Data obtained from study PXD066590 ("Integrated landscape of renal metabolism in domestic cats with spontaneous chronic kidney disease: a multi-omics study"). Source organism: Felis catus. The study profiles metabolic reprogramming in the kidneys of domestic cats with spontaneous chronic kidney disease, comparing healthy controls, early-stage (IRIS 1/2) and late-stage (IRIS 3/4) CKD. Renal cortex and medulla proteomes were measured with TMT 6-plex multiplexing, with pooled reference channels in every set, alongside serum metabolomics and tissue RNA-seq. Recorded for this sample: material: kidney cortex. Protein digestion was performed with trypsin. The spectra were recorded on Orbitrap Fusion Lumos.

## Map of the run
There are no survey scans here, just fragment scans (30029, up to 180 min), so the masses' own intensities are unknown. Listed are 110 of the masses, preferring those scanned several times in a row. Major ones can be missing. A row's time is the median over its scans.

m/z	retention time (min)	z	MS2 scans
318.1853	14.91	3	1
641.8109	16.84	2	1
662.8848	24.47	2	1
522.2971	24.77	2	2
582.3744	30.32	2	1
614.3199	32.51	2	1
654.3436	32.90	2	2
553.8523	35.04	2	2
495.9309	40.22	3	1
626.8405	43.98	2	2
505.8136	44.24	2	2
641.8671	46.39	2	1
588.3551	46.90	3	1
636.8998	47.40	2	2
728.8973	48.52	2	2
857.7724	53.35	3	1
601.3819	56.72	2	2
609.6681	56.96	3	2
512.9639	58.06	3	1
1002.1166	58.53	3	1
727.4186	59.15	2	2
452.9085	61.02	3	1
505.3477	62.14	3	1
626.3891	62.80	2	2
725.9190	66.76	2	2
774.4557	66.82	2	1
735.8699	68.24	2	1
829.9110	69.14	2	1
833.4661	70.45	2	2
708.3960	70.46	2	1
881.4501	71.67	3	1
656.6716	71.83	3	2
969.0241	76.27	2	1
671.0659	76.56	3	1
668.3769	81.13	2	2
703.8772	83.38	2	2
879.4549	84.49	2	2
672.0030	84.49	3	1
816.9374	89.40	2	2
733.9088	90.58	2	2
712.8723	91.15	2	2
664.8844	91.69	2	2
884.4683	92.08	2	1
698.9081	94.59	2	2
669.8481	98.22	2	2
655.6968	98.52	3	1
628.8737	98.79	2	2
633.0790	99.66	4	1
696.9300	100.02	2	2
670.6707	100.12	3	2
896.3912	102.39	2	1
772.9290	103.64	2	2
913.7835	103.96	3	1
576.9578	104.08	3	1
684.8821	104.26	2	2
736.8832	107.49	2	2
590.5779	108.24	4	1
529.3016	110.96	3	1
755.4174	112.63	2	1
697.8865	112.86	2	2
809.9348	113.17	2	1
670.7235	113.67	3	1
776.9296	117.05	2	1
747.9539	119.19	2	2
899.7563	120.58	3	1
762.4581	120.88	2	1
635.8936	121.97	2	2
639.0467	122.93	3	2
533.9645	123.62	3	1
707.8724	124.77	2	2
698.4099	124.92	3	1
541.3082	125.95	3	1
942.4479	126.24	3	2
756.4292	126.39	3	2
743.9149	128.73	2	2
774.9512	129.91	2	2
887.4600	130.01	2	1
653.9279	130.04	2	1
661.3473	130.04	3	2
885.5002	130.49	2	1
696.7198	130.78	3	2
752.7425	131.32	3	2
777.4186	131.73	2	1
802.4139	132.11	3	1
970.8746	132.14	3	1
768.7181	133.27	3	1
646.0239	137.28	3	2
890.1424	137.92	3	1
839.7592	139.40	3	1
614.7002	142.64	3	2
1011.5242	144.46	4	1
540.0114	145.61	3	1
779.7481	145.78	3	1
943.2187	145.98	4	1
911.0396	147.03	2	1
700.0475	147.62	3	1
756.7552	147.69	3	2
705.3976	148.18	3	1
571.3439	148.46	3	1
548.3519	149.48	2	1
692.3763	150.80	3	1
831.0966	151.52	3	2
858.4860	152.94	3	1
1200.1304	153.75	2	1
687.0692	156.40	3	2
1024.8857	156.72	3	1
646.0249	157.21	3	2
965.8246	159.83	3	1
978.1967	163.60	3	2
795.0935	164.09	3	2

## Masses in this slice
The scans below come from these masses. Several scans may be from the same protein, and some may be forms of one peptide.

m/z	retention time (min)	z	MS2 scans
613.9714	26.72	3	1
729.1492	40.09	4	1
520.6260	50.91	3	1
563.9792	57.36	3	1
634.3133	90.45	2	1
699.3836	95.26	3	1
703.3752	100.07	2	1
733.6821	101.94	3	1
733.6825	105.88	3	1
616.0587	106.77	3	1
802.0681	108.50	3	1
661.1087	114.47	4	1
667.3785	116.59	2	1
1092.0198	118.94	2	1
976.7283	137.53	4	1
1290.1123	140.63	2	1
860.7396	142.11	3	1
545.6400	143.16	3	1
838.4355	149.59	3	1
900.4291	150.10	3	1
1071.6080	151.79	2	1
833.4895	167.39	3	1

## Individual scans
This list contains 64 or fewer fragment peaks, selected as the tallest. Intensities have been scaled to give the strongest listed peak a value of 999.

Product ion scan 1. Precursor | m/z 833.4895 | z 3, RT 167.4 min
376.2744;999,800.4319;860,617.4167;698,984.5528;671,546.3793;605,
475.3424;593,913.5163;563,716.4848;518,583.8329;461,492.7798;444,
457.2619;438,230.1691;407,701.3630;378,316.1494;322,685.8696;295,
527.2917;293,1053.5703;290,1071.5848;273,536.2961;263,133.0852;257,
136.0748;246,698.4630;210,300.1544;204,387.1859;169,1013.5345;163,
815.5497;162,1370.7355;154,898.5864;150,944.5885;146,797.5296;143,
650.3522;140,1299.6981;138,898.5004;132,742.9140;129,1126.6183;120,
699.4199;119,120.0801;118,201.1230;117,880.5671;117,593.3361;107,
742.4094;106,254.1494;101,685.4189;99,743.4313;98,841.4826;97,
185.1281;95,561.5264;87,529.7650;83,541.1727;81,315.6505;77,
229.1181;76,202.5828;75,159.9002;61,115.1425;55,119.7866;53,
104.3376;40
Peak identities: [(185.1281, "internal LA"), (201.1230, "internal SI"), (229.1181, "internal LD"), (230.1691, "whole tag"), (300.1544, "internal IDA"), (316.1494, "internal SID"), (376.2744, "y1"), (387.1859, "internal ASID"), (475.3424, "y2"), (546.3793, "y3"), (617.4167, "y4"), (701.3630, "b4"), (716.4848, "y5"), (800.4319, "b5"), (815.5497, "y6"), (913.5163, "b6"), (944.5885, "y7"), (984.5528, "b7"), (1053.5703, "b8-H2O"), (1071.5848, "b8"), (1299.6981, "b10"), (1370.7355, "b11")]
Hits: {"(+229.16)-QLDDVLASIDALAEVVAAVK(+229.16)": "99%"}
From: FMN hydroxy acid dehydrogenase domain-containing protein (HAO2, A0ABI8A0E3)
Looks chimeric with: (+229.16)-LLLEVTYEAILDGGINPATLR, 3+, precursor 834.15. Ions: b4 698.4630, b5 797.5296, y8 841.4826, y10 1013.5345, y11 1126.6183

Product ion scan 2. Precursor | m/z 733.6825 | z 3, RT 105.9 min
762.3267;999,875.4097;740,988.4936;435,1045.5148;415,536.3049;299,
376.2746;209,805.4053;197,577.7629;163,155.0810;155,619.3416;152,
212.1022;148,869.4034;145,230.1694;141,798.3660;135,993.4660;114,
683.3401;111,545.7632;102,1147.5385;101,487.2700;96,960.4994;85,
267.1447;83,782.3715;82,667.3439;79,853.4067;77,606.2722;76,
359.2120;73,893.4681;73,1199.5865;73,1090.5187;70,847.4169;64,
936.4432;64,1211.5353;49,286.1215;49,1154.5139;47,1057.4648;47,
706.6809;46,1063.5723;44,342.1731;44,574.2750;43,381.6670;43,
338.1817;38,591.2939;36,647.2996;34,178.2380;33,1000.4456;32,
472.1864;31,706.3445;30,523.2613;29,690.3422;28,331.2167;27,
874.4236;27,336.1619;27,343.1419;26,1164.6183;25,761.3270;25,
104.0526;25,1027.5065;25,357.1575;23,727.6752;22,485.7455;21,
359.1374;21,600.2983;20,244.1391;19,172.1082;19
Peak identities: [(104.0526, "immonium M"), (155.0810, "internal GP"), (212.1022, "internal GPG"), (230.1694, "whole tag"), (286.1215, "internal PGM"), (331.2167, "a1"), (342.1731, "y3 2+"), (343.1419, "internal GPGM"), (357.1575, "internal PGMA"), (359.2120, "b1"), (376.2746, "y1"), (472.1864, "internal PGMAD"), (487.2700, "b2"), (536.3049, "y2"), (545.7632, "y8-CH4SO 2+"), (574.2750, "y9-CH4SO 2+"), (577.7629, "y8 2+"), (606.2722, "y9 2+"), (619.3416, "y3-CH4SO"), (647.2996, "b3"), (683.3401, "y3"), (727.6752, "precursor-H2O 3+"), (762.3267, "b4"), (798.3660, "y4"), (805.4053, "y5-CH4SO"), (847.4169, "a5"), (869.4034, "y5"), (875.4097, "b5"), (936.4432, "y6-CH4SO"), (960.4994, "a6"), (988.4936, "b6"), (993.4660, "y7-CH4SO"), (1000.4456, "y6"), (1027.5065, "b7-H2O"), (1045.5148, "b7"), (1057.4648, "y7"), (1090.5187, "y8-CH4SO"), (1147.5385, "y9-CH4SO"), (1154.5139, "y8"), (1199.5865, "b9"), (1211.5353, "y9")]
Hits: {"(+229.16)-EQC(+57.02)DLLGPGMADM(+15.99)C(+57.02)K(+229.16)": "98%"}
From: Prosaposin (PSAP, A0ABI7YHN0)

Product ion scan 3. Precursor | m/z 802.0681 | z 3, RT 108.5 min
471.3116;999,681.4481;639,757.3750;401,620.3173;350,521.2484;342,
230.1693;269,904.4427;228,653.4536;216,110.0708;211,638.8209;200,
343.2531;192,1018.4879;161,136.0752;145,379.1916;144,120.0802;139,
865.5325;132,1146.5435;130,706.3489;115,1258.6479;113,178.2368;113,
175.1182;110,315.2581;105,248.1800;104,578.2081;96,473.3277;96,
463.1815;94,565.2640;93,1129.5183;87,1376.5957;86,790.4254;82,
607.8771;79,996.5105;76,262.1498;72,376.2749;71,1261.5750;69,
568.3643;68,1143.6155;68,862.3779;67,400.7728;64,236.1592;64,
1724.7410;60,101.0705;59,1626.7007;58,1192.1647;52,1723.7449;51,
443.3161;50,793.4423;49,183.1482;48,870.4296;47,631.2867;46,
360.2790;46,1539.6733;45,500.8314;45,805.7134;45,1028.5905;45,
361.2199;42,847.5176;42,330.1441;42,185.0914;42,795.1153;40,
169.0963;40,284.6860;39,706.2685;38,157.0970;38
Peak identities: [(101.0705, "immonium Q"), (110.0708, "immonium H"), (120.0802, "immonium F"), (136.0752, "immonium Y"), (157.0970, "internal PS-CO"), (175.1182, "y1"), (185.0914, "internal PS"), (230.1693, "whole tag"), (262.1498, "y2"), (315.2581, "a1"), (343.2531, "b1"), (361.2199, "y3"), (379.1916, "y6 2+"), (443.3161, "a2"), (463.1815, "internal PSYD"), (471.3116, "b2"), (521.2484, "y4"), (565.2640, "y9-NH3 2+"), (568.3643, "b3"), (578.2081, "internal PSYDD"), (620.3173, "y5"), (631.2867, "y10 2+"), (653.4536, "a4"), (681.4481, "b4"), (706.2685, "internal PSYDDQ"), (757.3750, "y6"), (847.5176, "b6-H2O"), (862.3779, "y14 2+"), (865.5325, "b6"), (904.4427, "y7"), (1018.4879, "y8"), (1028.5905, "b7"), (1129.5183, "y9-NH3"), (1143.6155, "b8"), (1146.5435, "y9"), (1258.6479, "b9"), (1261.5750, "y10"), (1376.5957, "y11"), (1539.6733, "y12"), (1626.7007, "y13"), (1723.7449, "y14"), (1724.7410, "y14 M+1")]
Hits: {"(+229.16)-IQPLPSYDDQNFHVC(+57.02)VSR": "99%"}
From: Hydroxylysine kinase (HYKK, A0ABI7XHB0)

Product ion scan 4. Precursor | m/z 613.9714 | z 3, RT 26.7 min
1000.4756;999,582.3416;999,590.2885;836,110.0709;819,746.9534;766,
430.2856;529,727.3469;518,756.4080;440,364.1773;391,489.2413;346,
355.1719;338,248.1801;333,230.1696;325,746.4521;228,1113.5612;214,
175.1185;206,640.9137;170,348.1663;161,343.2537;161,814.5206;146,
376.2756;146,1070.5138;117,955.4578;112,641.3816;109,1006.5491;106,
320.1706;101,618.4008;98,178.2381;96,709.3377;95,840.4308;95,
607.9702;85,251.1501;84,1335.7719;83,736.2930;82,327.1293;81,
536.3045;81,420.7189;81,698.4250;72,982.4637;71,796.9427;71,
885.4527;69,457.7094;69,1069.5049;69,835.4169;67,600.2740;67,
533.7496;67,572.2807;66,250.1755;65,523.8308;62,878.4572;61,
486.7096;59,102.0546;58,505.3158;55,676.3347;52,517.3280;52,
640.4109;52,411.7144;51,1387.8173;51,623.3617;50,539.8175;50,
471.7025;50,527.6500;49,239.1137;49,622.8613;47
Peak identities: [(102.0546, "immonium E"), (110.0709, "immonium H"), (175.1185, "y1"), (230.1696, "whole tag"), (239.1137, "internal HT"), (251.1501, "internal IH"), (327.1293, "internal PND"), (343.2537, "b1"), (355.1719, "y6-H2O 2+"), (364.1773, "y6 2+"), (411.7144, "y7-H2O 2+"), (420.7189, "y7 2+"), (430.2856, "b2"), (489.2413, "y4"), (533.7496, "y9-H2O 2+"), (572.2807, "y5-H2O"), (590.2885, "y5"), (607.9702, "precursor-H2O 3+"), (641.3816, "b4"), (676.3347, "b10 2+"), (709.3377, "y6-H2O"), (727.3469, "y6"), (756.4080, "b5"), (840.4308, "y7"), (885.4527, "b6"), (955.4578, "y8"), (982.4637, "b7-H2O"), (1000.4756, "b7"), (1113.5612, "b8")]
Hits: {"(+229.16)-LSPNDEDIHTANER": "99%"}
From: Argininosuccinate lyase (ASL, A0ABI7XTX6)

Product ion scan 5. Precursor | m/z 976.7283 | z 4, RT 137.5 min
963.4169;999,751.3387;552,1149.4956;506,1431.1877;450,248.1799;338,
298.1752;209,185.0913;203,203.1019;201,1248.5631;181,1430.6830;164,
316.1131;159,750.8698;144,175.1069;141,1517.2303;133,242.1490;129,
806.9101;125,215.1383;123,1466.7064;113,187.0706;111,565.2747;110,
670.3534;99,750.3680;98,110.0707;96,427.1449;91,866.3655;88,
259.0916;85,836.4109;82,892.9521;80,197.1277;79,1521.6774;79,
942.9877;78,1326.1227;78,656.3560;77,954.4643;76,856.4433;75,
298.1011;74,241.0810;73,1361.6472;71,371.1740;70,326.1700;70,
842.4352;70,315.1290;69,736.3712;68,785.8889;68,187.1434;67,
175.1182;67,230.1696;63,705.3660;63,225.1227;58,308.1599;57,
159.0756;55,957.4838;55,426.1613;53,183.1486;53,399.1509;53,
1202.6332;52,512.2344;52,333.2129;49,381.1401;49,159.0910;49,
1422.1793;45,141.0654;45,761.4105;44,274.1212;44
Peak identities: [(110.0707, "immonium H"), (159.0910, "immonium W"), (175.1182, "y1"), (230.1696, "whole tag"), (298.1011, "internal GEE-H2O"), (298.1752, "internal ISP"), (315.1290, "internal QGE"), (316.1131, "internal GEE"), (371.1740, "internal PIC(+57.02)"), (399.1509, "internal PDGE"), (565.2747, "y5"), (751.3387, "y7"), (842.4352, "b6-NH3"), (866.3655, "y8"), (963.4169, "y9"), (1149.4956, "y10"), (1202.6332, "b9"), (1248.5631, "y11"), (1361.6472, "y12"), (1521.6774, "y13")]
Hits: {"(+229.16)-TTIQGEEITAPIC(+57.02)ISPTGFHC(+57.02)LVWPDGEMSTAR": "90%"}
From: FMN hydroxy acid dehydrogenase domain-containing protein (HAO2, A0ABI8A0E3)

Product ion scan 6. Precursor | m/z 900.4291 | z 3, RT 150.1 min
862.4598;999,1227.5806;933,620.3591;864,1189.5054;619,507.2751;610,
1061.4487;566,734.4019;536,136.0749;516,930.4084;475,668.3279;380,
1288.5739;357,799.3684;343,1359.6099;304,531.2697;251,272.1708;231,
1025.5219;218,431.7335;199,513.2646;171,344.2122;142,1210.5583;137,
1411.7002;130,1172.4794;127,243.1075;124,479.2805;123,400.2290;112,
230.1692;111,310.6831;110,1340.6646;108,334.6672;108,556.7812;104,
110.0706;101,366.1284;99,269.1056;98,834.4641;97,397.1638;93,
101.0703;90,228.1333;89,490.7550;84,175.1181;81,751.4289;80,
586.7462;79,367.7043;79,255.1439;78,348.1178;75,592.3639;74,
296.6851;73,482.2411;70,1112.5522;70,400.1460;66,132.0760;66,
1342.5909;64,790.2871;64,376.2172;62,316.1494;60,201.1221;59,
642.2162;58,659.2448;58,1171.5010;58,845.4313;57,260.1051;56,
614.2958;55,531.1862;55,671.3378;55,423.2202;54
Peak identities: [(101.0703, "immonium Q"), (110.0706, "immonium H"), (136.0749, "immonium Y"), (175.1181, "y1"), (228.1333, "internal IN"), (230.1692, "whole tag"), (243.1075, "internal NQ"), (255.1439, "y2-NH3"), (260.1051, "internal QM"), (269.1056, "internal MH"), (272.1708, "y2"), (316.1494, "internal SDI"), (334.6672, "y5 2+"), (344.2122, "b1"), (348.1178, "internal YSD-H2O"), (366.1284, "internal YSD"), (397.1638, "internal HMQ"), (400.1460, "internal MMH"), (400.2290, "y3"), (479.2805, "a2"), (507.2751, "b2"), (531.1862, "internal MMMH"), (531.2697, "y4"), (586.7462, "y9-NH3 2+"), (592.3639, "a3"), (620.3591, "b3"), (668.3279, "y5"), (734.4019, "b4"), (799.3684, "y6"), (834.4641, "a5"), (845.4313, "b5-NH3"), (862.4598, "b5"), (930.4084, "y7"), (1025.5219, "b6"), (1061.4487, "y8"), (1112.5522, "b7"), (1172.4794, "y9-NH3"), (1189.5054, "y9"), (1210.5583, "b8-NH3"), (1227.5806, "b8"), (1288.5739, "y10"), (1340.6646, "b9"), (1342.5909, "y11-NH3"), (1359.6099, "y11"), (1411.7002, "b10")]
Hits: {"(+229.16)-NYINQYSDIAVQMMMHMQPR": "99%"}
From: Prosaposin (PSAP, A0ABI7YHN0)

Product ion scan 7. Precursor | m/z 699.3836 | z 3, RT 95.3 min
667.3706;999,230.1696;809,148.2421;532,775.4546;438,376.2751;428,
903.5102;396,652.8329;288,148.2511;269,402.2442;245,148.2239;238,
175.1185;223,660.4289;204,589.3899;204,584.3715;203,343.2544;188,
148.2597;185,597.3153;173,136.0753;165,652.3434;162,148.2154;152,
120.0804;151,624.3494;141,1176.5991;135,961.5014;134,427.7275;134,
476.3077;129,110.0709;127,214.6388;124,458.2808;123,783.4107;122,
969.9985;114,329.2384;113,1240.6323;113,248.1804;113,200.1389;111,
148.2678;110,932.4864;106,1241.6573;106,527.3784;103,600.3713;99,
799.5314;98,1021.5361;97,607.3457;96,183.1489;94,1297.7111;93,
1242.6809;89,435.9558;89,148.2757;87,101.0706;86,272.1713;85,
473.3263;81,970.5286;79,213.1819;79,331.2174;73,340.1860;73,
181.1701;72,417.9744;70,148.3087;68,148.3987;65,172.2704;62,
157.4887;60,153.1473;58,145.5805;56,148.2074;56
Peak identities: [(101.0706, "immonium Q"), (120.0804, "immonium F"), (175.1185, "y1"), (214.6388, "y3 2+"), (230.1696, "whole tag"), (329.2384, "b1"), (331.2174, "y2"), (340.1860, "internal PIE"), (427.7275, "y7 2+"), (476.3077, "b2"), (589.3899, "b3"), (597.3153, "y10 2+"), (652.3434, "y11-H2O 2+"), (652.8329, "y11-NH3 2+"), (660.4289, "b4"), (775.4546, "b5"), (783.4107, "y6"), (903.5102, "b6"), (961.5014, "b15 2+"), (1176.5991, "y10-NH3"), (1242.6809, "b9")]
Hits: {"(+229.16)-VFLADQPIEAPEEPRR": "99%"}
From: Utrophin (UTRN, A0ABI7X2K6)

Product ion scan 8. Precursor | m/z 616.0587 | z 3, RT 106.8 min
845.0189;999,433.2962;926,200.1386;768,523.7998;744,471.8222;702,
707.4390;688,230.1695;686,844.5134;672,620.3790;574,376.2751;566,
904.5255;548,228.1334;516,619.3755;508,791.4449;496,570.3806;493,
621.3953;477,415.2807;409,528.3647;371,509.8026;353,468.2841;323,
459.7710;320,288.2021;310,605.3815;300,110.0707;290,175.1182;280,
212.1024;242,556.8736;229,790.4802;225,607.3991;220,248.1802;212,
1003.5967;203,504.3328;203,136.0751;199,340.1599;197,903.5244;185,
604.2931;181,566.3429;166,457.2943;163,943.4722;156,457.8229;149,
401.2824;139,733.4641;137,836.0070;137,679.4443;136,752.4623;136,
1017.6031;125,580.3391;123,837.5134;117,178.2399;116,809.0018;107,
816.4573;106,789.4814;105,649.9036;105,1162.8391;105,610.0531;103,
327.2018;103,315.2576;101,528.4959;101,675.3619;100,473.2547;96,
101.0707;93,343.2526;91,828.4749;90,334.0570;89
Peak identities: [(230.1695, "whole tag"), (315.2576, "a1"), (343.2526, "b1"), (376.2751, "y1"), (415.2807, "b3 2+"), (433.2962, "y2"), (471.8222, "b4 2+"), (504.3328, "y3"), (528.3647, "b5 2+"), (556.8736, "b6 2+"), (605.3815, "y4"), (610.0531, "precursor-H2O 3+"), (621.3953, "b7 2+"), (707.4390, "b9 2+"), (752.4623, "y10 2+"), (791.4449, "y6"), (904.5255, "y7"), (1017.6031, "y8")]
Hits: {"(+229.16)-LK(+229.16)ELIGETAGK(+229.16)": "99%"}
From: Argininosuccinate lyase (ASL, A0ABI7XTX6)

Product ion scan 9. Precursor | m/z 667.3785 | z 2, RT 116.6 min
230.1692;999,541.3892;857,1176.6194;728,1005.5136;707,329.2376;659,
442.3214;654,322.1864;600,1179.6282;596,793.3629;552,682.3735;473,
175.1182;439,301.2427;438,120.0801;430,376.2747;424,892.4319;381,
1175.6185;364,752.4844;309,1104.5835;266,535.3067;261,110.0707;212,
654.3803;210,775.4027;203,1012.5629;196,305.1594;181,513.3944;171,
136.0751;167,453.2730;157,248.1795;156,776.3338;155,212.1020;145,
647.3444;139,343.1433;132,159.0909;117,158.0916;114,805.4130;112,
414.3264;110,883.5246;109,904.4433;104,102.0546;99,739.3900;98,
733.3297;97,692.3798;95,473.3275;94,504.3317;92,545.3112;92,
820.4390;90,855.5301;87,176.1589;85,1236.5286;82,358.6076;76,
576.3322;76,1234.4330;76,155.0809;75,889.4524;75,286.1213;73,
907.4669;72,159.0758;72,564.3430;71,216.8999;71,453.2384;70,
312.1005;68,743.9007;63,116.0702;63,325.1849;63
Peak identities: [(102.0546, "immonium E"), (120.0801, "immonium F"), (158.0916, "y1-NH3"), (175.1182, "y1"), (212.1020, "internal PN"), (230.1692, "whole tag"), (301.2427, "a1"), (305.1594, "y2-NH3"), (322.1864, "y2"), (329.2376, "b1"), (343.1433, "internal PNM"), (414.3264, "a2"), (442.3214, "b2"), (513.3944, "a3"), (541.3892, "b3"), (752.4844, "b5"), (776.3338, "y6-NH3"), (793.3629, "y6"), (855.5301, "a6"), (883.5246, "b6"), (892.4319, "y7"), (1005.5136, "y8"), (1012.5629, "b7")]
Hits: {"(+229.16)-VIVPNMEFR": "99%"}
From: Exportin-2 (CSE1L, A0ABI7ZRW1)

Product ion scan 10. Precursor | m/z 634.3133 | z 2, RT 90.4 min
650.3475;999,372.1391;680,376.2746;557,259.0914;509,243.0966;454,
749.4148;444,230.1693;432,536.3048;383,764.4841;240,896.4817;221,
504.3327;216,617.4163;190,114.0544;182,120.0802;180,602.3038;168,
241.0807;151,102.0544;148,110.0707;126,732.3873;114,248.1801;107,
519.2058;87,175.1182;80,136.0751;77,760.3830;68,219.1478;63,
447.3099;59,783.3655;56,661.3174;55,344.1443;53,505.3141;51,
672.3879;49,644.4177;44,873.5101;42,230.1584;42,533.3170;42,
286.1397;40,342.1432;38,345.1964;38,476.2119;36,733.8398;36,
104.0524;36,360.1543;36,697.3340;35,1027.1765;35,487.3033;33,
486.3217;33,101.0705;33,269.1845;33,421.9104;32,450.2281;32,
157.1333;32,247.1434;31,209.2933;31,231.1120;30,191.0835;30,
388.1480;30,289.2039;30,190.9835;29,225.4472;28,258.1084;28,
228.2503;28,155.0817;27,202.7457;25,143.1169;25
Peak identities: [(102.0544, "immonium E"), (114.0544, "b1"), (120.0802, "immonium F"), (219.1478, "internal FV-CO"), (230.1693, "whole tag"), (241.0807, "internal EE-H2O"), (243.0966, "b2"), (247.1434, "internal FV"), (259.0914, "internal EE"), (344.1443, "a3"), (372.1391, "b3"), (376.2746, "y1"), (519.2058, "b4"), (536.3048, "y2"), (650.3475, "y3"), (732.3873, "y4-NH3"), (749.4148, "y4"), (896.4817, "y5")]
Hits: {"(+42.01)-AEEFVNC(+57.02)K(+229.16)": "99%"}
From: Glutaredoxin-1 (GLRX, A0ABI7WSP4)

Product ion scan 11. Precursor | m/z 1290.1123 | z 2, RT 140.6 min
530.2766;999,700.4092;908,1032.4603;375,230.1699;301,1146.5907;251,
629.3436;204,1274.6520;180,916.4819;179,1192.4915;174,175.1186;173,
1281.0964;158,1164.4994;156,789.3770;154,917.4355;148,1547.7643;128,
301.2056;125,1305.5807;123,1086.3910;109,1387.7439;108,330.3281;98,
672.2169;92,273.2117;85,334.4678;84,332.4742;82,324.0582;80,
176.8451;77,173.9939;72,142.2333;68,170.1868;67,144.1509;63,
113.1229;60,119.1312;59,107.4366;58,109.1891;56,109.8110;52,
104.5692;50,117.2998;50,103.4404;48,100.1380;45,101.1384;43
Peak identities: [(175.1186, "y1"), (230.1699, "whole tag"), (273.2117, "a1"), (301.2056, "b1"), (530.2766, "b4"), (629.3436, "b5"), (700.4092, "y6"), (789.3770, "b6"), (916.4819, "y8"), (917.4355, "b7"), (1032.4603, "b8"), (1146.5907, "y10"), (1164.4994, "a9"), (1192.4915, "b9"), (1274.6520, "y11"), (1281.0964, "precursor-H2O 2+"), (1305.5807, "b10"), (1387.7439, "y12"), (1547.7643, "y13")]
Hits: {"(+229.16)-AGGDVC(+57.02)QDC(+57.02)IQMVTDIQNAVR": "99%"}
From: Prosaposin (PSAP, A0ABI7YHN0)

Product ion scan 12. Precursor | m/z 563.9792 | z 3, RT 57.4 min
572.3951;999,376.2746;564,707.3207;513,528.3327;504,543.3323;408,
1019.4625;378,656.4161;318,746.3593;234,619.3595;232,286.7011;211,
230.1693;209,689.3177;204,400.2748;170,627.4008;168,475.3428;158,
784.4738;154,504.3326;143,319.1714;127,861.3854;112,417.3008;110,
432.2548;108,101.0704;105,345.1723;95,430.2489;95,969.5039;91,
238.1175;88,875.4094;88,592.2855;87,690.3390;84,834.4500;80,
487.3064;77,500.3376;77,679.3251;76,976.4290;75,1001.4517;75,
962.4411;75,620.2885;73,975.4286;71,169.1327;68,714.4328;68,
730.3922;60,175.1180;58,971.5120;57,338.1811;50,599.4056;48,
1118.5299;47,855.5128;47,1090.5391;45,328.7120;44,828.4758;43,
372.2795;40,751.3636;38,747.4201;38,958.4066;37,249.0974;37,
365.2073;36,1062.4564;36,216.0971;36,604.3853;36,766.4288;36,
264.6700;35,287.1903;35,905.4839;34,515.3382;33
Peak identities: [(216.0971, "internal ASG"), (230.1693, "whole tag"), (286.7011, "y3 2+"), (376.2746, "y1"), (475.3428, "y2"), (572.3951, "y3"), (620.2885, "b4"), (679.3251, "a5"), (707.3207, "b5"), (875.4094, "b7"), (962.4411, "b8"), (1001.4517, "b9-H2O"), (1019.4625, "b9"), (1090.5391, "a10"), (1118.5299, "b10")]
Hits: {"(+229.16)-DMSGSPASGVPVK(+229.16)": "99%"}
From: C4a anaphylatoxin (A0ABI7YU38)

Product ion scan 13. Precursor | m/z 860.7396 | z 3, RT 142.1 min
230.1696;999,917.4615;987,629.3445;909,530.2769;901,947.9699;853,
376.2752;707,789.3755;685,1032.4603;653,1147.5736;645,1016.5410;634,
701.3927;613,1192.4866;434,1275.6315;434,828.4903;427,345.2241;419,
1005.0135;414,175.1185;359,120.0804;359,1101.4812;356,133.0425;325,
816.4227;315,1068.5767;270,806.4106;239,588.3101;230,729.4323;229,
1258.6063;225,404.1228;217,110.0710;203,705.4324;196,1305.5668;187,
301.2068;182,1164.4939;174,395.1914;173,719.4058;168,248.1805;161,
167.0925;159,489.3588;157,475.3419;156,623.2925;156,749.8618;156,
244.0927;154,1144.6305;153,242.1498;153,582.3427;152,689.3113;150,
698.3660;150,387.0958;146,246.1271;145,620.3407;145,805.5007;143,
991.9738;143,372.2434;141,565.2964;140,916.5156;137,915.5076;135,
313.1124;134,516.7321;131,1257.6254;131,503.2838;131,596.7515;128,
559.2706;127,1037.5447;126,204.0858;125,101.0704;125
Compared with scan 11, this peptide measures about 0.99 Da heavier. The peaks in common include that scan's b1, b4, b5, b6, b8, b9, b10 and y1. Shifted by that mass: scan 11's y6 to 701.3927, y8 to 917.4615, y10 to 1147.5736, y11 to 1275.6315.
Peak identities: [(101.0704, "immonium Q"), (133.0425, "immonium C(cam)"), (175.1185, "y1"), (230.1696, "whole tag"), (242.1498, "internal IQ"), (244.0927, "internal QD"), (301.2068, "b1"), (345.2241, "y3"), (404.1228, "internal C(+57.02)QD"), (530.2769, "b4"), (588.3101, "y5"), (629.3445, "b5"), (701.3927, "y6"), (789.3755, "b6"), (816.4227, "y7"), (917.4615, "y8"), (1016.5410, "y9"), (1032.4603, "b8"), (1147.5736, "y10"), (1164.4939, "a9"), (1192.4866, "b9"), (1257.6254, "y11-H2O"), (1258.6063, "y11-NH3"), (1275.6315, "y11"), (1305.5668, "b10")]
Hits: {"(+229.16)-AGGDVC(+57.02)QDC(+57.02)IQMVTDIQN(+0.98)AVR": "95%"}
From: Prosaposin (PSAP, A0ABI7YHN0)

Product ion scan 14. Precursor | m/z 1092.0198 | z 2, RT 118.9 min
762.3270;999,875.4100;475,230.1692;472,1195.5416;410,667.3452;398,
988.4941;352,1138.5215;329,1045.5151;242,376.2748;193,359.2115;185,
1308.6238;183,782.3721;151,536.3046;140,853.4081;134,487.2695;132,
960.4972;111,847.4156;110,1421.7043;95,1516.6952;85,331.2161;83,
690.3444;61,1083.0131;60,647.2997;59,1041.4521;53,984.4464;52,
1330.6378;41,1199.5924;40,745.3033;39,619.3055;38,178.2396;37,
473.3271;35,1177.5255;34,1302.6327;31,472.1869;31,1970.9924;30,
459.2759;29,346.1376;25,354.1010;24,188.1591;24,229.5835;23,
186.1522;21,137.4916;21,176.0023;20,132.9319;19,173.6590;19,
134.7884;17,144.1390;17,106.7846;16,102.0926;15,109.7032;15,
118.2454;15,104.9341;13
Compared with scan 2, this peptide measures about 16.00 Da lighter. Recurring here: that scan's b3, b4, b5, b6, b7, b9, y1 and y2. Moved by the same mass: scan 2's y3 to 667.3452, y4 to 782.3721, y5 to 853.4081, y6 to 984.4464, y8 to 1138.5215.
Peak identities: [(230.1692, "whole tag"), (331.2161, "a1"), (359.2115, "b1"), (376.2748, "y1"), (459.2759, "a2"), (472.1869, "internal PGMAD"), (487.2695, "b2"), (536.3046, "y2"), (619.3055, "a3"), (647.2997, "b3"), (667.3452, "y3"), (745.3033, "b4-NH3"), (762.3270, "b4"), (782.3721, "y4"), (847.4156, "a5"), (853.4081, "y5"), (875.4100, "b5"), (960.4972, "a6"), (984.4464, "y6"), (988.4941, "b6"), (1045.5151, "b7"), (1083.0131, "precursor-H2O 2+"), (1138.5215, "y8"), (1177.5255, "y9-H2O"), (1195.5416, "y9"), (1199.5924, "b9"), (1302.6327, "a10"), (1308.6238, "y10"), (1330.6378, "b10"), (1421.7043, "y11"), (1516.6952, "b12")]
Hits: {"(+229.16)-EQC(+57.02)DLLGPGMADMC(+57.02)K(+229.16)": "99%"}
From: Prosaposin (PSAP, A0ABI7YHN0)

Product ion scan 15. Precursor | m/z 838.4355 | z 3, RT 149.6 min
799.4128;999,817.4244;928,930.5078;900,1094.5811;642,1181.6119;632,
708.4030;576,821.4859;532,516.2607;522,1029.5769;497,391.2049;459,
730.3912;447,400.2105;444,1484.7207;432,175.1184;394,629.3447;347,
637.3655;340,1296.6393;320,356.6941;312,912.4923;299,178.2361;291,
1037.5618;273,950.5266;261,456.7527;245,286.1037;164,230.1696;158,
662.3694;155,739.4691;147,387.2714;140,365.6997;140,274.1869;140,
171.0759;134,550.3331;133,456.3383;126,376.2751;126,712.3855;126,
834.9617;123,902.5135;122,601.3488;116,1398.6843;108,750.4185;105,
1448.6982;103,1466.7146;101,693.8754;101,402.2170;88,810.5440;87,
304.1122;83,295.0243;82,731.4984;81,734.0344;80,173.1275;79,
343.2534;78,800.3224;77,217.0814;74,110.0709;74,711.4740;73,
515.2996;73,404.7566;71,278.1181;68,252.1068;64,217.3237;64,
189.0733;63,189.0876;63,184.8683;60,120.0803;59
Peak identities: [(171.0759, "internal TS-H2O"), (175.1184, "y1"), (189.0876, "internal TS"), (217.0814, "internal TD"), (230.1696, "whole tag"), (274.1869, "y2"), (286.1037, "internal STD-H2O"), (304.1122, "internal STD"), (387.2714, "y3"), (402.2170, "b2"), (516.2607, "b3"), (550.3331, "y4"), (601.3488, "a4"), (629.3447, "b4"), (637.3655, "y5"), (708.4030, "y6"), (712.3855, "b5-H2O"), (730.3912, "b5"), (799.4128, "b6-H2O"), (817.4244, "b6"), (821.4859, "y7"), (902.5135, "a7"), (912.4923, "b7-H2O"), (930.5078, "b7"), (950.5266, "y8"), (1029.5769, "b8"), (1037.5618, "y9"), (1094.5811, "y10"), (1181.6119, "y11"), (1296.6393, "y12"), (1466.7146, "y14-H2O"), (1484.7207, "y14")]
Hits: {"(+229.16)-GDNLTSLVSTDSGSEIASYLVR": "99%"}
From: Hydroxylysine kinase (HYKK, A0ABI7XHB0)

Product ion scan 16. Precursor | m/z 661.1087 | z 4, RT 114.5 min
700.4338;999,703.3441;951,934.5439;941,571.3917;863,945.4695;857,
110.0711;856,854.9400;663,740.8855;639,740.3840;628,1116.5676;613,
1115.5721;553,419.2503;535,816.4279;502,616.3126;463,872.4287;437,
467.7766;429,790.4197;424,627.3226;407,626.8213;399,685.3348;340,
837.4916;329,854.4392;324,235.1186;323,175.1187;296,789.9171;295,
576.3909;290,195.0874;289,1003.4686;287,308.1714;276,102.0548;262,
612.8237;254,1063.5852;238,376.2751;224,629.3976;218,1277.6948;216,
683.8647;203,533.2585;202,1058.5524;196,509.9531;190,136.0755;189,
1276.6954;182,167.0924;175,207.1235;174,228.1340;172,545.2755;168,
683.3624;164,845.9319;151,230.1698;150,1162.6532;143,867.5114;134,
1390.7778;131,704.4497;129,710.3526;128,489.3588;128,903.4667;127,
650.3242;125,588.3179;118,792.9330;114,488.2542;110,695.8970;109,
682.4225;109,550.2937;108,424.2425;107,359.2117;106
Peak identities: [(102.0548, "immonium E"), (110.0711, "immonium H"), (167.0924, "internal GH-CO"), (175.1187, "y1"), (195.0874, "internal GH"), (207.1235, "internal PH-CO"), (228.1340, "internal LN"), (230.1698, "whole tag"), (235.1186, "internal PH"), (308.1714, "internal LGH"), (359.2117, "b1"), (419.2503, "y7 2+"), (467.7766, "y8 2+"), (488.2542, "b2"), (545.2755, "b3"), (571.3917, "y5"), (588.3179, "a4"), (616.3126, "b4"), (626.8213, "b10 2+"), (627.3226, "b10 2+ M+1"), (682.4225, "y6-H2O"), (683.3624, "b11 2+"), (683.8647, "b11 2+ M+1"), (685.3348, "b5-H2O"), (700.4338, "y6"), (703.3441, "b5"), (740.3840, "b12 2+"), (740.8855, "b12 2+ M+1"), (789.9171, "b13 2+"), (790.4197, "b13 2+ M+1"), (816.4279, "b6"), (837.4916, "y7"), (845.9319, "b14-NH3 2+"), (854.4392, "b14 2+"), (854.9400, "b14 2+ M+1"), (934.5439, "y8"), (945.4695, "b7"), (1058.5524, "b8"), (1063.5852, "y9"), (1115.5721, "b9"), (1116.5676, "b9 M+1"), (1162.6532, "y10"), (1276.6954, "y11"), (1277.6948, "y11 M+1")]
Hits: {"(+229.16)-EEGASLELGHLNVEPHEGLLLR": "99%"}
From: Glycosyl hydrolase family 13 catalytic domain-containing protein (SLC3A2, A0ABI8A966)
Looks chimeric with: (+229.16)-NVEGQDMLYQSLK(+229.16), 3+, precursor 661.69. Ions: y1 376.2751, y2 489.3588, y3 576.3909, y4 704.4497, y5 867.5114, b6 872.4287, b7 1003.4686

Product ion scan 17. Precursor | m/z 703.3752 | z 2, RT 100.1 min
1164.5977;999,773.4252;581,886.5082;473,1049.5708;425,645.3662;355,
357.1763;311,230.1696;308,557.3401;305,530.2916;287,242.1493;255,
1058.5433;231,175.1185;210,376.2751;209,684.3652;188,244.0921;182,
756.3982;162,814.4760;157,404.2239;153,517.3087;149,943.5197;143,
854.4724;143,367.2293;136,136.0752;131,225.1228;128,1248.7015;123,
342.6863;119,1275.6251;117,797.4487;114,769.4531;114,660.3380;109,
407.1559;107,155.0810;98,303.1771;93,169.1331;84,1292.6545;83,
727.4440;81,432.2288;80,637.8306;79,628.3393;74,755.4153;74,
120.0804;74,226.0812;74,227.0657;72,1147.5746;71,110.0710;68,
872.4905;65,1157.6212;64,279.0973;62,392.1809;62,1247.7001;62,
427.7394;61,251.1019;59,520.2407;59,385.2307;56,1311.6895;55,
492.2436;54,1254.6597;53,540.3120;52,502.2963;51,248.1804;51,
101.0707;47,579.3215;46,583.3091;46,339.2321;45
Peak identities: [(101.0707, "immonium Q"), (136.0752, "immonium Y"), (175.1185, "y1"), (225.1228, "b2-NH3"), (242.1493, "b2"), (244.0921, "internal QD"), (251.1019, "internal DY-CO"), (279.0973, "internal DY"), (303.1771, "y3"), (357.1763, "b3"), (392.1809, "internal DYL"), (404.2239, "y4"), (407.1559, "internal QDY"), (492.2436, "a4"), (517.3087, "y5"), (520.2407, "b4"), (628.3393, "y6-NH3"), (637.8306, "y11-H2O 2+"), (645.3662, "y6"), (755.4153, "y7-H2O"), (756.3982, "y7-NH3"), (773.4252, "y7"), (886.5082, "y8"), (1049.5708, "y9"), (1147.5746, "y10-NH3"), (1164.5977, "y10"), (1275.6251, "y11-NH3"), (1292.6545, "y11")]
Hits: {"IQDYLQQLTGAR": "99%"}
From: Glutaredoxin-1 (GLRX, A0ABI7WSP4)

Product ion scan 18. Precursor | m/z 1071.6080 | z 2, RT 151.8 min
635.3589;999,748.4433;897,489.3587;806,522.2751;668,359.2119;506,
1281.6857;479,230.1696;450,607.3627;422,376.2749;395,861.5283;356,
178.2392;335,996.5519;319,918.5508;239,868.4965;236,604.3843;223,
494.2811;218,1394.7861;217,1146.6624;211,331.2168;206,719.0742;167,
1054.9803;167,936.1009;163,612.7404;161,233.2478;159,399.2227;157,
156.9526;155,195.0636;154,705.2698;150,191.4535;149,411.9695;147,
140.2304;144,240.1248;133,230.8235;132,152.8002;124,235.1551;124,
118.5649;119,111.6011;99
Peak identities: [(230.1696, "whole tag"), (331.2168, "a1"), (359.2119, "b1"), (376.2749, "y1"), (399.2227, "internal LGLD"), (489.3587, "y2"), (494.2811, "a2"), (522.2751, "b2"), (604.3843, "y3"), (607.3627, "a3"), (635.3589, "b3"), (748.4433, "b4"), (861.5283, "b5"), (868.4965, "y5"), (918.5508, "b6"), (996.5519, "y7"), (1146.6624, "b8"), (1281.6857, "y10")]
Hits: {"(+229.16)-EYLILGLDGATYDLK(+229.16)": "99%"}
From: C4a anaphylatoxin (A0ABI7YU38)

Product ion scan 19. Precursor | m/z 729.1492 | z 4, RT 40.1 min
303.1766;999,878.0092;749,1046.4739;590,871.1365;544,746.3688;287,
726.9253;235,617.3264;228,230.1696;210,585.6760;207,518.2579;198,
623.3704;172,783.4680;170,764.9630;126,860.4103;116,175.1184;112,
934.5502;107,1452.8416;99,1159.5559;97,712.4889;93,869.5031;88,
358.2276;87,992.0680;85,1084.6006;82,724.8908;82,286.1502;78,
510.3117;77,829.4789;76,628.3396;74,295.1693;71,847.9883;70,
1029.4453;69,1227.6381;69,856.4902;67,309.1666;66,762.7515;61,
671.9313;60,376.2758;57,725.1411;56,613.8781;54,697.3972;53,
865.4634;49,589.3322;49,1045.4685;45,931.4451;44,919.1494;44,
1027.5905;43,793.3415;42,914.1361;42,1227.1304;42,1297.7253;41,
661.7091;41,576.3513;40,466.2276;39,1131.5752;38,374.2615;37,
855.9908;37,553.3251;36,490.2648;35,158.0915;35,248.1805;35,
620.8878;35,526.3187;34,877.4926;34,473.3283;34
Peak identities: [(158.0915, "y1-NH3"), (175.1184, "y1"), (230.1696, "whole tag"), (286.1502, "y2-NH3"), (303.1766, "y2"), (358.2276, "b1"), (490.2648, "a2"), (510.3117, "y9 3+"), (518.2579, "b2"), (553.3251, "y10 3+"), (585.6760, "y11 3+"), (589.3322, "a3"), (617.3264, "b3"), (623.3704, "y12 3+"), (628.3396, "y5"), (661.7091, "y13 3+"), (671.9313, "y7 2+"), (724.8908, "precursor-NH3 4+"), (725.1411, "precursor-NH3 4+ M+1"), (746.3688, "b4"), (762.7515, "b14 3+"), (764.9630, "y9 2+"), (829.4789, "y10 2+"), (860.4103, "b5"), (869.5031, "y11-NH3 2+"), (871.1365, "b17 3+"), (878.0092, "y11 2+"), (931.4451, "b6"), (934.5502, "y12 2+"), (992.0680, "y13 2+"), (1027.5905, "y14 2+"), (1029.4453, "b7-NH3"), (1046.4739, "b7"), (1084.6006, "y15 2+"), (1159.5559, "b8")]
Hits: {"(+229.16)-QC(+57.02)VENADLPEGEK(+229.16)K(+229.16)PIDQR": "99%"}
From: 26S proteasome non-ATPase regulatory subunit 1 (PSMD1, A0ABI7YI52)

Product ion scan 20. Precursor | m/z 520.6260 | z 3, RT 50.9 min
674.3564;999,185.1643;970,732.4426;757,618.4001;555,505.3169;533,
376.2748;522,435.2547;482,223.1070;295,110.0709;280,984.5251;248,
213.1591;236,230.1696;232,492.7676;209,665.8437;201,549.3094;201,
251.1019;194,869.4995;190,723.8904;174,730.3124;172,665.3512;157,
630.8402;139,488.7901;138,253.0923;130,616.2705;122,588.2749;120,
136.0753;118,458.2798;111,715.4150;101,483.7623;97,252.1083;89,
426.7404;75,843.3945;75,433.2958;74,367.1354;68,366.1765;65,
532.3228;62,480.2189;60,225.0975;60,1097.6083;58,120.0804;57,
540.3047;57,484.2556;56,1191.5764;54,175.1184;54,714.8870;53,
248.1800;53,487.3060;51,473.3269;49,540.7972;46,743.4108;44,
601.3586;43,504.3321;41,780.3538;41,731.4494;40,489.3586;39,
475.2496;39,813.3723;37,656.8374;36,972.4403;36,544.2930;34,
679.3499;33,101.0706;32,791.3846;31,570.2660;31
Peak identities: [(110.0709, "immonium H"), (136.0753, "immonium Y"), (185.1643, "a2"), (213.1591, "b2"), (223.1070, "internal SY-CO"), (225.0975, "internal DH-CO"), (230.1696, "whole tag"), (251.1019, "internal SY"), (252.1083, "internal HN"), (253.0923, "internal DH"), (366.1765, "internal LDH"), (367.1354, "internal DHN"), (376.2748, "y1"), (426.7404, "y5-NH3 2+"), (435.2547, "y5 2+"), (480.2189, "internal LDHN"), (483.7623, "y6-H2O 2+"), (484.2556, "y6-NH3 2+"), (487.3060, "y2-H2O"), (492.7676, "y6 2+"), (505.3169, "y2"), (540.3047, "y7-H2O 2+"), (540.7972, "y7-NH3 2+"), (549.3094, "y7 2+"), (618.4001, "y3"), (630.8402, "y8 2+"), (665.3512, "y9-H2O 2+"), (665.8437, "y9-NH3 2+"), (674.3564, "y9 2+"), (714.8870, "y10-H2O 2+"), (715.4150, "y4-NH3"), (723.8904, "y10 2+"), (732.4426, "y4"), (869.4995, "y5"), (984.5251, "y6"), (1097.6083, "y7")]
Hits: {"LVSYLDHNLEK(+229.16)": "99%"}
From: Prosaposin (PSAP, A0ABI7YHN0)

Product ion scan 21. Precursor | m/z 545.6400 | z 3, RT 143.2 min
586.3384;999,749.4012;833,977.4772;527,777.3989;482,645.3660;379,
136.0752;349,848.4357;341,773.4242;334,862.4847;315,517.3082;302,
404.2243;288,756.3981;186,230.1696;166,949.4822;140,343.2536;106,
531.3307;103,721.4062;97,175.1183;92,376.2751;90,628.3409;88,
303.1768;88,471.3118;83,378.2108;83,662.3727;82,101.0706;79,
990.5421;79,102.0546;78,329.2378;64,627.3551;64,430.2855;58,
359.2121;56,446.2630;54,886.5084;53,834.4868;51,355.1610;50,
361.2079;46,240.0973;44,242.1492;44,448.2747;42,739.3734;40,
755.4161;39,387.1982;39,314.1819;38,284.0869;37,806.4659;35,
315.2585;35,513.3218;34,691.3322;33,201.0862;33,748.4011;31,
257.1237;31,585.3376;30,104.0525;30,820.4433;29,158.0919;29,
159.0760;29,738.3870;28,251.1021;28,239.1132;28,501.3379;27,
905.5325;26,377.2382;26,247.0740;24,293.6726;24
Against scan 17, this peptide measures about 229.16 Da heavier. The peaks in common include that scan's y1, y3, y4, y5, y6, y7 and y8. Shifted by that mass: scan 17's b2 to 471.3118, b3 to 586.3384, b4 to 749.4012.
Peak identities: [(101.0706, "immonium Q"), (136.0752, "immonium Y"), (158.0919, "y1-NH3"), (159.0760, "internal TG"), (175.1183, "y1"), (230.1696, "whole tag"), (242.1492, "internal LQ"), (257.1237, "internal QQ"), (303.1768, "y3"), (314.1819, "y6-H2O 2+"), (315.2585, "a1"), (343.2536, "b1"), (378.2108, "y7-H2O 2+"), (387.1982, "y4-NH3"), (404.2243, "y4"), (471.3118, "b2"), (517.3082, "y5"), (586.3384, "b3"), (627.3551, "y6-H2O"), (628.3409, "y6-NH3"), (645.3660, "y6"), (721.4062, "a4"), (749.4012, "b4"), (755.4161, "y7-H2O"), (756.3981, "y7-NH3"), (773.4242, "y7"), (834.4868, "a5"), (862.4847, "b5"), (886.5084, "y8"), (990.5421, "b6")]
Hits: {"(+229.16)-IQDYLQQLTGAR": "99%"}
From: Glutaredoxin-1 (GLRX, A0ABI7WSP4)

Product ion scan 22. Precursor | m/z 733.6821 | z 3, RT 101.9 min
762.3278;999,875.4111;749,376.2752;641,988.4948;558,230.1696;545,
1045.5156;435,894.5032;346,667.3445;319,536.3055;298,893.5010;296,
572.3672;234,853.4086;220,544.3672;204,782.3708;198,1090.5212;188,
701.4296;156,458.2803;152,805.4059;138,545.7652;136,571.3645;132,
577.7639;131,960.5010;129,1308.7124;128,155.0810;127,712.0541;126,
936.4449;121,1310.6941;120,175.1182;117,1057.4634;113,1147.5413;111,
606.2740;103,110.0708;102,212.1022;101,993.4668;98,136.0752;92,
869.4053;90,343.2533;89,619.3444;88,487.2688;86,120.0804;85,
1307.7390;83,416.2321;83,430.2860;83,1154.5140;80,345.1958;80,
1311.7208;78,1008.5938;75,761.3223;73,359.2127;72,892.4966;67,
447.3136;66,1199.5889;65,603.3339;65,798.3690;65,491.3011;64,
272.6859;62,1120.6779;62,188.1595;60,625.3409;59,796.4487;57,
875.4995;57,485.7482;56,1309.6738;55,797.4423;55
Same precursor as scan 2, but 4 min earlier. A modification may sit on another residue here, which would move the fragments between the two sites. Shared peaks include scan 2's b7, b9, y1, y2, y7, y8, y8 2+ and y9 2+.
Peak identities: [(155.0810, "internal GP"), (212.1022, "internal GPG"), (230.1696, "whole tag"), (359.2127, "b1"), (376.2752, "y1"), (487.2688, "b2"), (536.3055, "y2"), (545.7652, "y8-CH4SO 2+"), (577.7639, "y8 2+"), (606.2740, "y9 2+"), (667.3445, "y3"), (762.3278, "b4"), (782.3708, "y4"), (853.4086, "y5"), (875.4111, "b5"), (936.4449, "y6-CH4SO"), (960.5010, "a6"), (988.4948, "b6"), (993.4668, "y7-CH4SO"), (1045.5156, "b7"), (1057.4634, "y7"), (1090.5212, "y8-CH4SO"), (1147.5413, "y9-CH4SO"), (1154.5140, "y8"), (1199.5889, "b9")]
Hits: {"(+229.16)-EQC(+57.02)DLLGPGM(+15.99)ADMC(+57.02)K(+229.16)": "99%"}
From: Prosaposin (PSAP, A0ABI7YHN0)

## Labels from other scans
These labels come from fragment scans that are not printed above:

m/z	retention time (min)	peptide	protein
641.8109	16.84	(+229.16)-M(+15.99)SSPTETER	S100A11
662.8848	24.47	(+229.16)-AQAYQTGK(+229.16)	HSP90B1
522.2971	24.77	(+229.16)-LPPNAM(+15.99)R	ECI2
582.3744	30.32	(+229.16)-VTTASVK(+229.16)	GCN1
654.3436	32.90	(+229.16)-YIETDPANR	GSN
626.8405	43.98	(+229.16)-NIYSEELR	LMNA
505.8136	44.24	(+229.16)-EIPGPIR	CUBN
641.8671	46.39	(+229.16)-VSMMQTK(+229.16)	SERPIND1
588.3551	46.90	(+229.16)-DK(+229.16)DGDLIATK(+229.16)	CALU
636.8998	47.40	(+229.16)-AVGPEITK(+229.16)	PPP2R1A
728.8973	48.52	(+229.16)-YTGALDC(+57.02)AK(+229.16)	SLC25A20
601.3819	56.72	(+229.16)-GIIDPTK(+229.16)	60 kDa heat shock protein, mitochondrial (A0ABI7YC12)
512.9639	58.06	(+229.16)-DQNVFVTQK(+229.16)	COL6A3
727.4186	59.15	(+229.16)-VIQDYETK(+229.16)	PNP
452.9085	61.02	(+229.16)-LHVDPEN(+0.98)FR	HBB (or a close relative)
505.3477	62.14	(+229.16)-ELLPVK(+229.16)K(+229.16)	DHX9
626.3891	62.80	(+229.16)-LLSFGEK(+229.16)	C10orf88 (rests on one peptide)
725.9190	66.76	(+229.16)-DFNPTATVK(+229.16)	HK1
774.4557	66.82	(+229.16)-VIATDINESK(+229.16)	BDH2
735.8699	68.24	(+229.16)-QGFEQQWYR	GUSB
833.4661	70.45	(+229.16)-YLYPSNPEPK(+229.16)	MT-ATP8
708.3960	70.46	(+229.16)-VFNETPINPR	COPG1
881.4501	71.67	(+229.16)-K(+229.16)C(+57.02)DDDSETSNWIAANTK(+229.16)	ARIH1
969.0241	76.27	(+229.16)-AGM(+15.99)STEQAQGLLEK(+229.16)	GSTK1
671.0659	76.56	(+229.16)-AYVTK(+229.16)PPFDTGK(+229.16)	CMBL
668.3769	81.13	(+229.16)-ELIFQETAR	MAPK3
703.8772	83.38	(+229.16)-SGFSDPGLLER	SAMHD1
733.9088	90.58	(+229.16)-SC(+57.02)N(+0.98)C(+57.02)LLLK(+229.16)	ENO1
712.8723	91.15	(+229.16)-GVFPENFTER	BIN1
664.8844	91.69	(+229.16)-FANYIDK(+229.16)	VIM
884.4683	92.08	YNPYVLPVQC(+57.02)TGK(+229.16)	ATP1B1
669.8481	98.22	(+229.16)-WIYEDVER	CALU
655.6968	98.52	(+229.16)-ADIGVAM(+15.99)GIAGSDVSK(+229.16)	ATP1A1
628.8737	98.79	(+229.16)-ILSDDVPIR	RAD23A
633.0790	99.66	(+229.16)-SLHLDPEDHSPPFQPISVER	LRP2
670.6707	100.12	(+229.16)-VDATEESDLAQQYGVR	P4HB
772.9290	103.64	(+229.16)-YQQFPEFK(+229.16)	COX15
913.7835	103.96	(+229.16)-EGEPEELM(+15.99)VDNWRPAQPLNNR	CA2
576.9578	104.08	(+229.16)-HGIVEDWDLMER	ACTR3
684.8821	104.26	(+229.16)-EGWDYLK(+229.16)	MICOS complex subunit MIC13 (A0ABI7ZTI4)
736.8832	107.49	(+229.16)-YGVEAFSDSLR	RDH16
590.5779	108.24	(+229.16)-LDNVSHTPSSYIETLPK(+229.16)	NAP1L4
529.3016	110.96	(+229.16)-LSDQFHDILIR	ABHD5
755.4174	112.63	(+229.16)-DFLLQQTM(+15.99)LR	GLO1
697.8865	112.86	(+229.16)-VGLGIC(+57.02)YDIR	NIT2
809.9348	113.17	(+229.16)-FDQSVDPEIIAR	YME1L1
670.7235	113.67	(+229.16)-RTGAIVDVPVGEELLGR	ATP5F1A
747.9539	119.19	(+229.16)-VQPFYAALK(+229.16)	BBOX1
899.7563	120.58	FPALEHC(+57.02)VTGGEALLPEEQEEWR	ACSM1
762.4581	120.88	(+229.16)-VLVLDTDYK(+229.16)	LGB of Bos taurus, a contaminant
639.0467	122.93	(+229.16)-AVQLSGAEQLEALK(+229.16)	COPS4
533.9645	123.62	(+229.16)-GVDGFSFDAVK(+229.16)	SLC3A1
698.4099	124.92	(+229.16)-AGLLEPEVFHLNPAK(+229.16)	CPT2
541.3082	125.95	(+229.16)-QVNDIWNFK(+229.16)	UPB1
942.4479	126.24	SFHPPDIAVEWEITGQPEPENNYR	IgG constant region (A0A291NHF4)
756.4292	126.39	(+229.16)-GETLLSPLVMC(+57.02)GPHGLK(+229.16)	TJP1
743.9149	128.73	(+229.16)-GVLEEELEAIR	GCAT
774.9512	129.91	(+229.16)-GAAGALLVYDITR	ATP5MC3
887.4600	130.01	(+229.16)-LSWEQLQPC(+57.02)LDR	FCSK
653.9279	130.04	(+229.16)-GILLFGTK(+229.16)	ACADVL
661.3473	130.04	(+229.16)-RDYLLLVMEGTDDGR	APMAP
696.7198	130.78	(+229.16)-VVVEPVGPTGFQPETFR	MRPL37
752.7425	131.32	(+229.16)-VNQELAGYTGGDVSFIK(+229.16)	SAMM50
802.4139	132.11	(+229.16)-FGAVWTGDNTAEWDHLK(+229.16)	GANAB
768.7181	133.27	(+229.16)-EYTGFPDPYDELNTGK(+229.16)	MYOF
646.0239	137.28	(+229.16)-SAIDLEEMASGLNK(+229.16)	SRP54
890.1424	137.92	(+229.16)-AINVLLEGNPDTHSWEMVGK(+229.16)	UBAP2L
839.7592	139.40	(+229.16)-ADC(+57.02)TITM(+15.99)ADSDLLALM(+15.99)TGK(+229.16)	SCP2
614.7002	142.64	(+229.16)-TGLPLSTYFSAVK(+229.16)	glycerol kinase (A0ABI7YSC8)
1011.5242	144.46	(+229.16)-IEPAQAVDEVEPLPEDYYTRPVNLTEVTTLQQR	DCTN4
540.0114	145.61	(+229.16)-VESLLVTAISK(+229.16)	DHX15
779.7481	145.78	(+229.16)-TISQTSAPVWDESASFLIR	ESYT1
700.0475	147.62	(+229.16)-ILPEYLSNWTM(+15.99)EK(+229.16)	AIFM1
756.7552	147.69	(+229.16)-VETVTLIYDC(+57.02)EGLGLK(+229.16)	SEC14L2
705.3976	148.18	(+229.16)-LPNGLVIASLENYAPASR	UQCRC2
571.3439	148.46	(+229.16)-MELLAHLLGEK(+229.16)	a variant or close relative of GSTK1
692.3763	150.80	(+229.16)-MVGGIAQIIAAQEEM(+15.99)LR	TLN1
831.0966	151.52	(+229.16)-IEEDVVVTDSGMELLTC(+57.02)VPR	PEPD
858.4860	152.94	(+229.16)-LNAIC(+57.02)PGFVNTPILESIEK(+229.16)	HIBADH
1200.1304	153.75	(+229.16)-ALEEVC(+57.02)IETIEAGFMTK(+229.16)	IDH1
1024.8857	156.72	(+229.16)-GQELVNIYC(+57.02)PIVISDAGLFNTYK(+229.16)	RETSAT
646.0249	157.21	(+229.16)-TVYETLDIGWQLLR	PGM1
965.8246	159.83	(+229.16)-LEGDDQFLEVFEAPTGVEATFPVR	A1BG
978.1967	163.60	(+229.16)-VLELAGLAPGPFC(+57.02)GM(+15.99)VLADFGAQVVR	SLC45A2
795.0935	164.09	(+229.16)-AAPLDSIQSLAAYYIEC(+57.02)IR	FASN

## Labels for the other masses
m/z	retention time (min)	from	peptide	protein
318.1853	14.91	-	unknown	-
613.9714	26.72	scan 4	(+229.16)-LSPNDEDIHTANER	ASL
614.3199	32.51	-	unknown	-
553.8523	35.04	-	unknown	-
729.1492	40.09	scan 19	(+229.16)-QC(+57.02)VENADLPEGEK(+229.16)K(+229.16)PIDQR	PSMD1
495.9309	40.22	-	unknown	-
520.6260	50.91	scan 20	LVSYLDHNLEK(+229.16)	PSAP
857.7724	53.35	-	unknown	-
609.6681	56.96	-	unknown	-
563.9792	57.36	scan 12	(+229.16)-DMSGSPASGVPVK(+229.16)	C4a anaphylatoxin (A0ABI7YU38)
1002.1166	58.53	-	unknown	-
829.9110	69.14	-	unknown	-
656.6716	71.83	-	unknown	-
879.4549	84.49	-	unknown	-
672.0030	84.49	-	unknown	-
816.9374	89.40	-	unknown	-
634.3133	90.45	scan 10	(+42.01)-AEEFVNC(+57.02)K(+229.16)	GLRX
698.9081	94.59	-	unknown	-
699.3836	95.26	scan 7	(+229.16)-VFLADQPIEAPEEPRR	UTRN
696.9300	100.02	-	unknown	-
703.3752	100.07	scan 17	IQDYLQQLTGAR	GLRX
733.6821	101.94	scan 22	(+229.16)-EQC(+57.02)DLLGPGM(+15.99)ADMC(+57.02)K(+229.16)	PSAP
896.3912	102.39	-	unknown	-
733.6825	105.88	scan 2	(+229.16)-EQC(+57.02)DLLGPGMADM(+15.99)C(+57.02)K(+229.16)	PSAP
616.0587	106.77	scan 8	(+229.16)-LK(+229.16)ELIGETAGK(+229.16)	ASL
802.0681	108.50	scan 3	(+229.16)-IQPLPSYDDQNFHVC(+57.02)VSR	HYKK
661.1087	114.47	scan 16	(+229.16)-EEGASLELGHLNVEPHEGLLLR	SLC3A2
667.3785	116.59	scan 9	(+229.16)-VIVPNMEFR	CSE1L
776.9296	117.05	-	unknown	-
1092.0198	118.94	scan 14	(+229.16)-EQC(+57.02)DLLGPGMADMC(+57.02)K(+229.16)	PSAP
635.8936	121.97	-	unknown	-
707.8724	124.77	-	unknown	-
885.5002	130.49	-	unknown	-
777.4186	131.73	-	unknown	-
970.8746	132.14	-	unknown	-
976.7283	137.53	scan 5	(+229.16)-TTIQGEEITAPIC(+57.02)ISPTGFHC(+57.02)LVWPDGEMSTAR	HAO2
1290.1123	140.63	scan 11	(+229.16)-AGGDVC(+57.02)QDC(+57.02)IQMVTDIQNAVR	PSAP
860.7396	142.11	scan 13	(+229.16)-AGGDVC(+57.02)QDC(+57.02)IQMVTDIQN(+0.98)AVR	PSAP
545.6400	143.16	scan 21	(+229.16)-IQDYLQQLTGAR	GLRX
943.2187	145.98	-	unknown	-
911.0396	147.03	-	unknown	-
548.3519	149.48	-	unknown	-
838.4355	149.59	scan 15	(+229.16)-GDNLTSLVSTDSGSEIASYLVR	HYKK
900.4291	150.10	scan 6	(+229.16)-NYINQYSDIAVQMMMHMQPR	PSAP
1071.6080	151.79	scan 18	(+229.16)-EYLILGLDGATYDLK(+229.16)	C4a anaphylatoxin (A0ABI7YU38)
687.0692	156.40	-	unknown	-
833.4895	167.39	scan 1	(+229.16)-QLDDVLASIDALAEVVAAVK(+229.16)	HAO2

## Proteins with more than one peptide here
- Scans 1 and 5: 2 peptides of FMN hydroxy acid dehydrogenase domain-containing protein (HAO2, A0ABI8A0E3). These scans cover residues 62-94 and 252-271 of its 377 residues.
- Scans 2, 6, 11, 13, 14, 20 and 22: 4 peptides of Prosaposin (PSAP, A0ABI7YHN0). These scans cover residues 240-260, 275-309 and 462-472 of its 571 residues.
- Scans 3 and 15: 2 peptides of Hydroxylysine kinase (HYKK, A0ABI7XHB0). These scans cover residues 47-64 and 116-137 of its 386 residues.
- Scans 4 and 8: 2 peptides of Argininosuccinate lyase (ASL, A0ABI7XTX6). These scans cover residues 81-94 and 96-106 of its 464 residues.
- Scans 10, 17 and 21: 2 peptides of Glutaredoxin-1 (GLRX, A0ABI7WSP4). These scans cover residues 2-9 and 57-68 of its 106 residues.
- Scans 12 and 18: 2 peptides of C4a anaphylatoxin (A0ABI7YU38). These scans cover residues 497-509 and 1786-1800 of its 1848 residues.